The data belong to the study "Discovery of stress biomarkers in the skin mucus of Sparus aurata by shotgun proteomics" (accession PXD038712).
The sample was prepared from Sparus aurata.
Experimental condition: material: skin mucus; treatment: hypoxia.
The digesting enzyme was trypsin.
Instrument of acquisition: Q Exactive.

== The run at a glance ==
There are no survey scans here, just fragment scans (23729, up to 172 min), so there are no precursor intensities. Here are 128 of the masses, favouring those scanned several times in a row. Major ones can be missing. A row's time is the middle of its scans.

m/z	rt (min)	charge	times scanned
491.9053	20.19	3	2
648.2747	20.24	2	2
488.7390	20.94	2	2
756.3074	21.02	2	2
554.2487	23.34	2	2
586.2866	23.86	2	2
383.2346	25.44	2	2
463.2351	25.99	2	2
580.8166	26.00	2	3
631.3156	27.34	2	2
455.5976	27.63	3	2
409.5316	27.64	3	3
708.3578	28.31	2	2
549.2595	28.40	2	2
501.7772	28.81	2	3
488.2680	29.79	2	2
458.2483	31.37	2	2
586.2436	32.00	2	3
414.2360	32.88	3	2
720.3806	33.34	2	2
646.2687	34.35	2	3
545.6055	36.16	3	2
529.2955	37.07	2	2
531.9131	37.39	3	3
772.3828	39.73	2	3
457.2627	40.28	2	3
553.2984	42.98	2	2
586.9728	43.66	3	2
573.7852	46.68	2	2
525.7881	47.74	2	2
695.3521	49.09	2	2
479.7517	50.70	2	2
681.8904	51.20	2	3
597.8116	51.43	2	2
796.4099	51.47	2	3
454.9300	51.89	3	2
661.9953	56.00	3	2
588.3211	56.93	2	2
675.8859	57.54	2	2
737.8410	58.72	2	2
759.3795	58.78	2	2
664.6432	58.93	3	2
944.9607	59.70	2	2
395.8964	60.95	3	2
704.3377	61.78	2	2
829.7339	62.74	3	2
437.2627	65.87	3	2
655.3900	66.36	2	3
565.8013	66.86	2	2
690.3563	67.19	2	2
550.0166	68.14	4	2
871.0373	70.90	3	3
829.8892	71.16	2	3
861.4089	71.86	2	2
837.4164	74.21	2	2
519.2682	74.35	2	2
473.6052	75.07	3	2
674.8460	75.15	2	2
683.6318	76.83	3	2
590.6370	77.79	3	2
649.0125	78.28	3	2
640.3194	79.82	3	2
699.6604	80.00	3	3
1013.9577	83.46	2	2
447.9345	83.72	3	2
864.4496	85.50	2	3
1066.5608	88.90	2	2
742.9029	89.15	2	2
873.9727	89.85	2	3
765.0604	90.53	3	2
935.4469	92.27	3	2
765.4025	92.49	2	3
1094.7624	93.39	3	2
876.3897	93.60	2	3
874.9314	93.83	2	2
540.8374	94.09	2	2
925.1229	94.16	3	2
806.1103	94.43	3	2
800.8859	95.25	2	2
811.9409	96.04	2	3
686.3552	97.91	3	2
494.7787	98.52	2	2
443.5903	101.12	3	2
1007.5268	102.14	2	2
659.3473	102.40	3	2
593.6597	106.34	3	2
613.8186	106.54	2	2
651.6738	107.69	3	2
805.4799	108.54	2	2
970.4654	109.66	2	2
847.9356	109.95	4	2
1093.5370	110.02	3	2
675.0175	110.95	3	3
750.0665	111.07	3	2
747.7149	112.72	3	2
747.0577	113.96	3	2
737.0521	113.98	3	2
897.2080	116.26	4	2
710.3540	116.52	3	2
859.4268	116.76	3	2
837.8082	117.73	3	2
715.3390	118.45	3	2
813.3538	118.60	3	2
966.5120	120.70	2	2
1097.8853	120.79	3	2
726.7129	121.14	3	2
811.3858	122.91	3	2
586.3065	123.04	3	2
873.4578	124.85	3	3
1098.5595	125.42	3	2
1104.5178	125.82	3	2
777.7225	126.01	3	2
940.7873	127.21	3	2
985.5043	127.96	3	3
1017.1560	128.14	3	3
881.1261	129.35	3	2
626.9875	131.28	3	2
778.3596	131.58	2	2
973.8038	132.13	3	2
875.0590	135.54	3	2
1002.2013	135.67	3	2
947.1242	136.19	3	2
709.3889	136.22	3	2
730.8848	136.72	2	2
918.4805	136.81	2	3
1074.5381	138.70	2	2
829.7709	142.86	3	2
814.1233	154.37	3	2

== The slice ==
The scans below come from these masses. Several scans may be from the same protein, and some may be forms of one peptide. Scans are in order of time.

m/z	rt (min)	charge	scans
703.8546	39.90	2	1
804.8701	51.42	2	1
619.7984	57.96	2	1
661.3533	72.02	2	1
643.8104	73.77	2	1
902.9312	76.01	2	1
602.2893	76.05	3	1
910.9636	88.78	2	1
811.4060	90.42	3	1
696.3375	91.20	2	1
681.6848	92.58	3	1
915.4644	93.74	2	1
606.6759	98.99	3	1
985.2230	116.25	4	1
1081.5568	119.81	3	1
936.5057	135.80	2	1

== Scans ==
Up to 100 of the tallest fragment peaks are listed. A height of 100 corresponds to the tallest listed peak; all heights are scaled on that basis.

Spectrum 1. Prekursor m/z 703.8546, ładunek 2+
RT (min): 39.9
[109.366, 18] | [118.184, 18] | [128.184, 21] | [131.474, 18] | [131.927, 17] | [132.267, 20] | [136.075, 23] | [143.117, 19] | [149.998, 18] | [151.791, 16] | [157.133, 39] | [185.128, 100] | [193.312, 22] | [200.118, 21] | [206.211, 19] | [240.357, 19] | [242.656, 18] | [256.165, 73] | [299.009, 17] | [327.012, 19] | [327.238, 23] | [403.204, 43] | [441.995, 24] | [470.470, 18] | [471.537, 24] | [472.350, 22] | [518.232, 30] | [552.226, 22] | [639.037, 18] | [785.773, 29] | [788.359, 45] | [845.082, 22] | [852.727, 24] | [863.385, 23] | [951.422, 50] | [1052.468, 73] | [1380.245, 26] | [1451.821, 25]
Peak annotations: immonium Y (136.075) | a2 (157.133) | b2 (185.128) | b3 (256.165) | y3 (403.204) | y4 (518.232) | y7 (788.359) | y8 (951.422) | y9 (1052.468)
Candidate: LAAVTYNGVDNNR
Estimated confidence: 99%
Source protein: Septin (SEPTIN7, A0A671WQN1)

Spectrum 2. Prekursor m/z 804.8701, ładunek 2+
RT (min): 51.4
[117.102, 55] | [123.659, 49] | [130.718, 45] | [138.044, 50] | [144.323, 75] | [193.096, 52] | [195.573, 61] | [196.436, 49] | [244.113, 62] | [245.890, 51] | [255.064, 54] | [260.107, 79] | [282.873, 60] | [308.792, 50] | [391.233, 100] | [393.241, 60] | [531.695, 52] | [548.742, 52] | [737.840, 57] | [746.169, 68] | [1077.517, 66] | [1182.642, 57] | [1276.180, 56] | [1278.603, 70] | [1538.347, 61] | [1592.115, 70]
Peak annotations: b2 (260.107) | y3 (391.233) | y9 (1077.517) | y11 (1278.603)
Candidate: VC[Carbamidomethyl]ANSSEDNLQPFK
Estimated confidence: 90%
Source protein: Formin 1 (FMN1, A0A671XA55)

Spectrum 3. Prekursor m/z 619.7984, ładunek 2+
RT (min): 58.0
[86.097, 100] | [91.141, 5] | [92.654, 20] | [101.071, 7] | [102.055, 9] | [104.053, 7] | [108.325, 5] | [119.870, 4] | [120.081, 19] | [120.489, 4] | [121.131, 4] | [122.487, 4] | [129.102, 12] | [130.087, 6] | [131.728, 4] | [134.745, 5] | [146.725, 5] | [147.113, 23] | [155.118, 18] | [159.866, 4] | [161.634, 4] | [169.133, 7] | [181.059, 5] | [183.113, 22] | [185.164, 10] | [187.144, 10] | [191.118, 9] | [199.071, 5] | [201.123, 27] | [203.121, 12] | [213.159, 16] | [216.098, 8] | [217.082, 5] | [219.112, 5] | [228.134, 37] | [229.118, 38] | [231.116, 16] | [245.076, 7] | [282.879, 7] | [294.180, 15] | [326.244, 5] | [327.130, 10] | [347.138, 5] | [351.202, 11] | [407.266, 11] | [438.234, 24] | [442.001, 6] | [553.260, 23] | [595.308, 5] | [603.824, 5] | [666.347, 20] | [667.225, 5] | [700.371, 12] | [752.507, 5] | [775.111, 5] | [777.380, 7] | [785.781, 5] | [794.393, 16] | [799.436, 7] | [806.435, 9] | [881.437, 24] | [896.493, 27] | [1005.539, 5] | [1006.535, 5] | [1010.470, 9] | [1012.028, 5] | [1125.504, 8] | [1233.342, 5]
Peak annotations: immonium L/I (86.097) | immonium Q (101.071) | immonium E (102.055) | immonium F (120.081) | y1-H2O (129.102) | y1-NH3 (130.087) | y1 (147.113) | int ES-H2O (199.071) | a2 (201.123) | int SQ (216.098) | int ES (217.082) | b2 (229.118) | int DE (245.076) | y2 (294.180) | y3 (351.202) | y4 (438.234) | y5 (553.260) | y6 (666.347) | y7-NH3 (777.380) | y8 (881.437) | y9 (1010.470) | y10 (1125.504)
Candidate: LDESQIDSGFK
Estimated confidence: 99%
Source protein: Calpain-1 catalytic subunit (CAPN1, A0A671V5F1)

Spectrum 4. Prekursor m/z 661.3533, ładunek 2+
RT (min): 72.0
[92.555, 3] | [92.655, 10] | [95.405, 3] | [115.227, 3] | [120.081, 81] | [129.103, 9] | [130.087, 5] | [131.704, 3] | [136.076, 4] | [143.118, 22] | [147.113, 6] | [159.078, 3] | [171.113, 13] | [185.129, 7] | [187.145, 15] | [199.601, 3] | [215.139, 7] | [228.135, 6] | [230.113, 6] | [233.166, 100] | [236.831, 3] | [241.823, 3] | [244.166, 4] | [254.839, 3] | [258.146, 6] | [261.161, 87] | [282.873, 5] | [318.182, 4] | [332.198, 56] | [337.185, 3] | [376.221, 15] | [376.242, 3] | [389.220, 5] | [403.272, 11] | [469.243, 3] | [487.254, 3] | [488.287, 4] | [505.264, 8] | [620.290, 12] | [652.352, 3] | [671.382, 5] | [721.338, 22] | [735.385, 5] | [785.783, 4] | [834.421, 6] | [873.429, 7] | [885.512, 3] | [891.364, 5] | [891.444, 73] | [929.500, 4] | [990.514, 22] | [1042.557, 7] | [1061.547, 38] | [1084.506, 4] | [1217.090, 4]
Peak annotations: immonium F (120.081) | y1-H2O (129.103) | y1-NH3 (130.087) | int AV-CO (143.118) | y1 (147.113) | int AV (171.113) | int LA (185.129) | int LT-CO (187.145) | int LT (215.139) | int AVG (228.135) | int TQ (230.113) | a2 (233.166) | y2-NH3 (258.146) | b2 (261.161) | b3 (332.198) | y3 (376.221) | y4-H2O (487.254) | b5 (488.287) | y4 (505.264) | y5 (620.290) | parent-H2O++ (652.352) | y6 (721.338) | y7 (834.421) | y8-H2O (873.429) | y8 (891.444) | y9 (990.514) | y10 (1061.547)
Candidate: FLAVGLTDETQK
Estimated confidence: 99%
Source protein: NACHT domain-containing protein (A0A671WF72)

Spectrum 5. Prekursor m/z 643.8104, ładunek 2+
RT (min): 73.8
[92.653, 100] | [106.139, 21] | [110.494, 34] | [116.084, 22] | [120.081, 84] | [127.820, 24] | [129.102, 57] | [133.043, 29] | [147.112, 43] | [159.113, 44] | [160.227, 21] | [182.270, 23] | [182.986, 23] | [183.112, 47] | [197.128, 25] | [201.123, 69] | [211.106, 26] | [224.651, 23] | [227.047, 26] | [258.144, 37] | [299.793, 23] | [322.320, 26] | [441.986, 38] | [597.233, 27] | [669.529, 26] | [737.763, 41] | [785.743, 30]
Peak annotations: -
Candidate: no reliable match

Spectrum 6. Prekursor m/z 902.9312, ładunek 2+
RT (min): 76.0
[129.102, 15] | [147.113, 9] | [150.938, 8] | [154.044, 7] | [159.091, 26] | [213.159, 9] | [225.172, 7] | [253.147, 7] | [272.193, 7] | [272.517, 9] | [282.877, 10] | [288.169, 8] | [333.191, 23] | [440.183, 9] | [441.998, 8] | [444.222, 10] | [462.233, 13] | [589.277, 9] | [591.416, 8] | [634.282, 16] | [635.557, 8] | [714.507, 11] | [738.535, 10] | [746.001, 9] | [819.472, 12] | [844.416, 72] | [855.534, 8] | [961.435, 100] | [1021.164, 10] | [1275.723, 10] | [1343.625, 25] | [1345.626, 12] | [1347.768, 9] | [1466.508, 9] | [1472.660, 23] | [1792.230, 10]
Peak annotations: y1-H2O (129.102) | y1 (147.113) | immonium W (159.091) | y2 (333.191) | y3-H2O (444.222) | y3 (462.233) | b5 (589.277) | y5 (634.282) | y7 (844.416) | b9 (961.435) | b13 (1343.625) | y12 (1345.626) | b14 (1472.660)
Candidate: RMATEVSADPLGDEWK
Estimated confidence: 90%
Source protein: 40S ribosomal protein S6 (RPS6, A0A671WV63)

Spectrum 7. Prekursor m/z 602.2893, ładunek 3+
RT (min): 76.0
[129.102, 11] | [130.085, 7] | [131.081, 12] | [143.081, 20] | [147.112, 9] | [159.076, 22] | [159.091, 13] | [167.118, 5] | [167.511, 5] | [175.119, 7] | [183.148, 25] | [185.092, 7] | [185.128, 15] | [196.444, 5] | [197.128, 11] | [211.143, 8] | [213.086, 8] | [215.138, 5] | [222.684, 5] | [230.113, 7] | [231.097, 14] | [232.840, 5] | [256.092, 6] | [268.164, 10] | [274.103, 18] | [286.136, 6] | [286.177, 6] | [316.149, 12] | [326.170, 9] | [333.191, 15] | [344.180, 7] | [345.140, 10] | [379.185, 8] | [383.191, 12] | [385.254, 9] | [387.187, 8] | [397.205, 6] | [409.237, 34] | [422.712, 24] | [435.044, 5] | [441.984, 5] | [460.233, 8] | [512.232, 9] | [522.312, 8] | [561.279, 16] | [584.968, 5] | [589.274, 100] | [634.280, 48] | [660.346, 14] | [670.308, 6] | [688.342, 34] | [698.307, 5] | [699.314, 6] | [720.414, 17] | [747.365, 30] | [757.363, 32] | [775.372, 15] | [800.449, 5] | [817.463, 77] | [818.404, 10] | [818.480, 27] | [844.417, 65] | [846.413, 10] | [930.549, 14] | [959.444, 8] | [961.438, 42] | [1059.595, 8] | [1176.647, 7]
The same neutral mass as scan 6, at another charge and at about the same time. Recurring here: that scan's b5, b9, y1, y2, y5 and y7.
Peak annotations: y1-H2O (129.102) | y1-NH3 (130.085) | int SA-CO (131.081) | y1 (147.112) | int SA (159.076) | immonium W (159.091) | int PL-CO (183.148) | int DP-CO (185.092) | int PL (211.143) | int DP (213.086) | int TE (231.097) | int SAD-H2O (256.092) | int PLG (268.164) | int SAD (274.103) | b5-H2O++ (286.136) | int EVS (316.149) | int DPL (326.170) | y2 (333.191) | b7-H2O++ (379.185) | int DPLG (383.191) | int EVSA (387.187) | int ADPL (397.205) | y7++ (422.712) | b4 (460.233) | int PLGDE (512.232) | a5 (561.279) | b5 (589.274) | y5 (634.280) | a6 (660.346) | b6 (688.342) | int PLGDEW (698.307) | y6 (747.365) | b7-H2O (757.363) | b7 (775.372) | y7 (844.417) | b8 (846.413) | y8 (959.444) | b9 (961.438)
Candidate: RMATEVSADPLGDEWK
Estimated confidence: 99%
Source protein: 40S ribosomal protein S6 (RPS6, A0A671WV63)
Probable second peptide in the scan: AASDIALTELPPTHPIR [z=3] - b2 (143.081) | y1 (175.119) | b3 (230.113) | b4 (345.140) | y3 (385.254) | y4 (522.312) | y6 (720.414) | y7 (817.463) | y8 (930.549) | y9 (1059.595)

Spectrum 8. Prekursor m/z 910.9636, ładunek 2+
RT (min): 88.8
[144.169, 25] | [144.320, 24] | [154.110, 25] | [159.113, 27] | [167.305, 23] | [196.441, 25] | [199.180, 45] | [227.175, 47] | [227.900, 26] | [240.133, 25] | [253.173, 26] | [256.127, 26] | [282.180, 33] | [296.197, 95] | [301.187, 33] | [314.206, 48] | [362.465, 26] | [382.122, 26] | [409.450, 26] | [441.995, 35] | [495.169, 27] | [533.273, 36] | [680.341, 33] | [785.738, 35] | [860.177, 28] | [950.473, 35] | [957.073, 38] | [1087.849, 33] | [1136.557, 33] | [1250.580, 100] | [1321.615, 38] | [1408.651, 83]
Peak annotations: a2 (199.180) | b2 (227.175) | b3-H2O (296.197) | y3 (301.187) | b3 (314.206) | y5 (533.273) | y6 (680.341) | y9 (950.473) | y12 (1250.580) | y13 (1321.615) | y14 (1408.651)
Candidate: ILSVSAN[Deamidated]GQAAQFTMGPK
Estimated confidence: 95%
Source protein: Leukotriene A(4) hydrolase (LTA4H, A0A671UFN3)

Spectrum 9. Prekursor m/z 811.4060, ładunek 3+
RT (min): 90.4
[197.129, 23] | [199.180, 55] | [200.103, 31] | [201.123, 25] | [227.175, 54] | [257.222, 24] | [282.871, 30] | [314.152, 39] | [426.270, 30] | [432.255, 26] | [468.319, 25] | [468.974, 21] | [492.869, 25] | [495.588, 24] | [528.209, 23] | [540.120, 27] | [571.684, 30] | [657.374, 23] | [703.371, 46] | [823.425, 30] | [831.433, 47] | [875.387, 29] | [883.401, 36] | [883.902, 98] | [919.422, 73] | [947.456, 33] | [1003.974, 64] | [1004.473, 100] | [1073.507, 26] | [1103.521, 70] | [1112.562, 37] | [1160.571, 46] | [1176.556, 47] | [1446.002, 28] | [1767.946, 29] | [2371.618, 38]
Peak annotations: a2 (199.180) | b2 (227.175) | b4 (426.270) | y4 (432.255) | y7 (703.371) | y8 (831.433) | y17++ (883.401) | y20++ (1003.974) | y20++ isotope (1004.473) | y22++ (1103.521)
Candidate: LLAQGLAPGLEGSEQDQEAAAVSR + a sodium ion in place of a proton (+21.982 Da) (site open)
Estimated confidence: 40%
Source protein: Clustered mitochondria protein homolog (si:ch211-166a6.5, A0A671VX12), if the peptide is right

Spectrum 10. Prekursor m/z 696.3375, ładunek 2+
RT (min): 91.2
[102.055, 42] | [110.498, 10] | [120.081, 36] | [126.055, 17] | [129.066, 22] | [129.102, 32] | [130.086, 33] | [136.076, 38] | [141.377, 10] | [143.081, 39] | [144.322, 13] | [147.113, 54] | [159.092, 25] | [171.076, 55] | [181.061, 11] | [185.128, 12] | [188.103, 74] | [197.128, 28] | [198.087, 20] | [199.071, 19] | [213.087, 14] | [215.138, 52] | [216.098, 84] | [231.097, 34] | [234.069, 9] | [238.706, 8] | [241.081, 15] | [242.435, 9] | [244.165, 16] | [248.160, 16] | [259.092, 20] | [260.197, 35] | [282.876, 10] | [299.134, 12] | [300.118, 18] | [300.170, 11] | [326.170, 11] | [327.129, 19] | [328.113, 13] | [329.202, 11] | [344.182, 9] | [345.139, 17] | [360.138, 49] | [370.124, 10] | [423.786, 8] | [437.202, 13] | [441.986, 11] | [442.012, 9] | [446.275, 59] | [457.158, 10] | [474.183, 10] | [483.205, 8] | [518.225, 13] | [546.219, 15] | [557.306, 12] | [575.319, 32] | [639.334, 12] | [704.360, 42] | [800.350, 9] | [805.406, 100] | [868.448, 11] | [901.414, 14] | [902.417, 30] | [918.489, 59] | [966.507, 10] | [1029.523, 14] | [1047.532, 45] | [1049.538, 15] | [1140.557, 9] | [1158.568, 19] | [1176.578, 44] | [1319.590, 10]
Peak annotations: immonium E (102.055) | y1-H2O (129.102) | y1-NH3 (130.086) | y1 (147.113) | immonium W (159.092) | a2 (188.103) | int LT-H2O (197.128) | b2-H2O (198.087) | b2-NH3 (199.071) | int TE-H2O (213.087) | int LT (215.138) | b2 (216.098) | int TE (231.097) | int EE-H2O (241.081) | int EE (259.092) | y2 (260.197) | int WL (300.170) | int ELT-H2O (326.170) | b3-H2O (327.129) | b3-NH3 (328.113) | int ELT (344.182) | b3 (345.139) | int TEE (360.138) | y3 (446.275) | b4-NH3 (457.158) | b4 (474.183) | int TEEW (546.219) | y4-H2O (557.306) | y4 (575.319) | y5 (704.360) | y6 (805.406) | y7 (918.489) | y8-H2O (1029.523) | y8 (1047.532) | y9-H2O (1158.568) | y9 (1176.578)
Candidate: NTEELTEEWLK
Estimated confidence: 99%
Source protein: Glia maturation factor (gmfg, A0A671UPP9)

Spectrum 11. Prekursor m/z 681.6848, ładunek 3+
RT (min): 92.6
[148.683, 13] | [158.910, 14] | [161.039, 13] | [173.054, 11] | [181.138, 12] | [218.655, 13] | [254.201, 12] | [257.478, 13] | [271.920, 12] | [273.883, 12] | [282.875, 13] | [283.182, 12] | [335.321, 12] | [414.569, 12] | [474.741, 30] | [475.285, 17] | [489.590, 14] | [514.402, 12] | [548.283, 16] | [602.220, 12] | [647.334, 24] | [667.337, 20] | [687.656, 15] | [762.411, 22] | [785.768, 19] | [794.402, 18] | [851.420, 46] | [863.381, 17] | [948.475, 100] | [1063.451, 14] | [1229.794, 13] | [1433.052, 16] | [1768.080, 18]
Peak annotations: int GD (173.054) | y10++ (474.741) | y5 (475.285) | b10++ (548.283) | y7 (647.334) | b6 (667.337) | b7-H2O (762.411) | y8 (794.402) | y9 (851.420) | y10 (948.475)
Candidate: IDHSLTIVDTPGFGDTGGIK
Estimated confidence: 90%
Source protein: a variant or close relative of NACHT domain-containing protein (A0A671WF72)

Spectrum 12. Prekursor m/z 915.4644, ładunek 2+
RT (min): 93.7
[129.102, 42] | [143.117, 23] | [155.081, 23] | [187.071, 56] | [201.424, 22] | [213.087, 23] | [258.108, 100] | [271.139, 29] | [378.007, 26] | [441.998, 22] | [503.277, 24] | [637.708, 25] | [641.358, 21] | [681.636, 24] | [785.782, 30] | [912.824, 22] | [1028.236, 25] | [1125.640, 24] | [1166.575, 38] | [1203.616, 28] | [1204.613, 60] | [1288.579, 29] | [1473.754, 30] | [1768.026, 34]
Peak annotations: b2 (187.071) | b3 (258.108) | int VNG (271.139) | y5 (503.277) | y12 (1203.616) | y15 (1473.754)
Candidate: DAAVNGVVDSITANGVAKE
Estimated confidence: 90%
Source protein: Clustered mitochondria protein homolog (si:ch211-166a6.5, A0A671VX12)

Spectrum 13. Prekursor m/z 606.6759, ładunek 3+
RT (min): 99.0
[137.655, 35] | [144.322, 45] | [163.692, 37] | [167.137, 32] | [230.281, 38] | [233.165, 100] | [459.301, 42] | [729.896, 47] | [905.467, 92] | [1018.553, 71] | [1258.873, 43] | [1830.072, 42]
Peak annotations: a2 (233.165) | y4 (459.301) | y14++ (729.896) | y8 (905.467) | y9 (1018.553)
Candidate: LFVGGLNVLTTEDGVRK
Estimated confidence: 90%
Source protein: RRM domain-containing protein (A0A671Y6Y4)

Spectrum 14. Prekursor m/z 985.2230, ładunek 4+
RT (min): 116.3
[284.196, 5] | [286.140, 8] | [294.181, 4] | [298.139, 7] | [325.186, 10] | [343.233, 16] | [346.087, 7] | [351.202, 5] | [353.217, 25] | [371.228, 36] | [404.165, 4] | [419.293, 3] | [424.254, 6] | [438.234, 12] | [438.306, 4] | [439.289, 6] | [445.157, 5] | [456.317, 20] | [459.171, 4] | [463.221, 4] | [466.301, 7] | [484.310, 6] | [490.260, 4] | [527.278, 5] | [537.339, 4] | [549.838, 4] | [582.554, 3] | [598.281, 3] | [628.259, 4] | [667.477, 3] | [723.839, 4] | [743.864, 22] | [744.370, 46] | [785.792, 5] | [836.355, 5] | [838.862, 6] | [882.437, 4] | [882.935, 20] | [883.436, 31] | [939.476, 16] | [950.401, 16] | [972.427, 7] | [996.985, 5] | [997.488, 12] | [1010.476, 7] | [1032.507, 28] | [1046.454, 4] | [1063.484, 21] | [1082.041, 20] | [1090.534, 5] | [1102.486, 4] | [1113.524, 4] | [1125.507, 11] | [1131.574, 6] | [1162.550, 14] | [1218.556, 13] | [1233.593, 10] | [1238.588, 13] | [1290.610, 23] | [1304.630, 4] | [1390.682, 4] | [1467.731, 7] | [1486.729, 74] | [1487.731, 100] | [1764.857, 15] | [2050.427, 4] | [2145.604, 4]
Against scan 3, the neutral mass is about 2699.28 Da heavier. Recurring here: scan 3's y2, y3, y4, y9 and y10.
Peak annotations: int VAD (286.140) | y2 (294.181) | int PAE (298.139) | int TKL (343.233) | int DDD (346.087) | y3 (351.202) | y4 (438.234) | int DDDV (445.157) | int LDDD (459.171) | b4 (463.221) | int PAETK (527.278) | int PANSEE (628.259) | b13++ (723.839) | b15++ (838.862) | y16++ (882.935) | y16++ isotope (883.436) | y17++ (939.476) | y18++ (996.985) | y9 (1010.476) | y19++ (1032.507) | y20++ (1082.041) | y10 (1125.507) | y21++ (1131.574) | b22-H2O++ (1162.550) | b11 (1218.556) | y11 (1238.588) | y13 (1467.731) | y16 (1764.857)
Candidate: VFSEKPANSEELDDDVVADLPAETKLDESQIDSGFK
Estimated confidence: 90%
Source protein: Calpain-1 catalytic subunit (CAPN1, A0A671V5F1)

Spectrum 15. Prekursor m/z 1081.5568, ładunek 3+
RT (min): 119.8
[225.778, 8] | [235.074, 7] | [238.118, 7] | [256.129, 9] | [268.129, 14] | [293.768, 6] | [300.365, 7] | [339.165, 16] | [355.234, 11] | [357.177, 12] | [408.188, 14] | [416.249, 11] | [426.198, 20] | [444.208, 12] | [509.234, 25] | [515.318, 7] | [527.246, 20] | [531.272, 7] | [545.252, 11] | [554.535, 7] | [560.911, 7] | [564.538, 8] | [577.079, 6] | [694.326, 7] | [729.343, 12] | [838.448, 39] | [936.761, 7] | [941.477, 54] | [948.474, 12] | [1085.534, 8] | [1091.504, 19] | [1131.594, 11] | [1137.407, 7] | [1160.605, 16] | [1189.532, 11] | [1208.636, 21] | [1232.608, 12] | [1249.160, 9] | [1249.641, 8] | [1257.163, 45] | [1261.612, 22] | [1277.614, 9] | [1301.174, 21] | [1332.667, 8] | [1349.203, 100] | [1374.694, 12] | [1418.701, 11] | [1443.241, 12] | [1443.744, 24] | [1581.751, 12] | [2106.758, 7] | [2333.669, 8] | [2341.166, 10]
Peak annotations: -
Candidate: unknown

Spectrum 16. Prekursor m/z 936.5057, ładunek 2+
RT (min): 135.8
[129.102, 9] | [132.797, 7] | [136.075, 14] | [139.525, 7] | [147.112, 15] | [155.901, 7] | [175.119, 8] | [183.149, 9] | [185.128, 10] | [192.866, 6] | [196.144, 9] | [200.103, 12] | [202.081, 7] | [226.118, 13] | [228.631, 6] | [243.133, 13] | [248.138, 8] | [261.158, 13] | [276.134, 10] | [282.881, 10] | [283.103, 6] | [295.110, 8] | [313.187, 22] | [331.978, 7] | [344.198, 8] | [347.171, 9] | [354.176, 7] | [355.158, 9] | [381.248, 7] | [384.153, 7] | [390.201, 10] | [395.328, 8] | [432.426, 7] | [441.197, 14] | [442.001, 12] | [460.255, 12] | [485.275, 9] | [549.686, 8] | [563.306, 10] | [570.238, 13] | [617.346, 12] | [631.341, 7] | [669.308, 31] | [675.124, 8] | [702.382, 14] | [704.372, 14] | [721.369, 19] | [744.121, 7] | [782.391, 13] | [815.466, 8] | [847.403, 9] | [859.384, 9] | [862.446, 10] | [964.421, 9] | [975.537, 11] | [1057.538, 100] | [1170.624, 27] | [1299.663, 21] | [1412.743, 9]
Peak annotations: y1-H2O (129.102) | y1 (147.112) | b2 (185.128) | b3 (313.187) | int AQF (347.171) | int FLE (390.201) | int PLDD (441.197) | b4 (460.255) | int PLDDE (570.238) | y5 (617.346) | int PLDDEV (669.308) | b6 (702.382) | b7 (815.466) | y7 (847.403) | y9 (1057.538) | y10 (1170.624) | y11 (1299.663) | y12 (1412.743)
Candidate: IAQFLEIPLDDEVIEK
Estimated confidence: 99%
Source protein: Sulfotransferase (LOC115581377, A0A671U8V1)

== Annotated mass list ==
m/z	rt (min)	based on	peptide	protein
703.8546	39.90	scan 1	LAAVTYNGVDNNR	SEPTIN7
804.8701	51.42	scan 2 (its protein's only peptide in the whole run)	VC[Carbamidomethyl]ANSSEDNLQPFK	FMN1 (rests on one peptide)
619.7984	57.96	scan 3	LDESQIDSGFK	CAPN1
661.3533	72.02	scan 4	FLAVGLTDETQK	NACHT domain-containing protein (A0A671WF72)
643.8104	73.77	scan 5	not assigned	-
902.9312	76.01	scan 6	RMATEVSADPLGDEWK	RPS6
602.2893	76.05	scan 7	RMATEVSADPLGDEWK	RPS6
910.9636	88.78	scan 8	ILSVSAN[Deamidated]GQAAQFTMGPK	LTA4H
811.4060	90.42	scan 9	LLAQGLAPGLEGSEQDQEAAAVSR and a sodium ion in place of a proton (+21.982 Da), position not fixed by the fragments (only a guess)	si:ch211-166a6.5, if the peptide is right
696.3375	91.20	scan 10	NTEELTEEWLK	gmfg
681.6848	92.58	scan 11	IDHSLTIVDTPGFGDTGGIK	a variant or close relative of NACHT domain-containing protein (A0A671WF72)
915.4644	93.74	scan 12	DAAVNGVVDSITANGVAKE	si:ch211-166a6.5
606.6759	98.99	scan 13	LFVGGLNVLTTEDGVRK	RRM domain-containing protein (A0A671Y6Y4)
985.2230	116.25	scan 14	VFSEKPANSEELDDDVVADLPAETKLDESQIDSGFK	CAPN1
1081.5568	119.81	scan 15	not assigned	-
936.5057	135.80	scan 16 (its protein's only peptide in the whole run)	IAQFLEIPLDDEVIEK	Sulfotransferase (A0A671U8V1) (rests on one peptide)

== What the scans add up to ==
- Scans 3 and 14: 2 peptides of Calpain-1 catalytic subunit (CAPN1, A0A671V5F1). These scans cover residues 504-539 of its 705 residues.
- Scans 4 and 11: 2 peptides of NACHT domain-containing protein (A0A671WF72) or of its close relatives.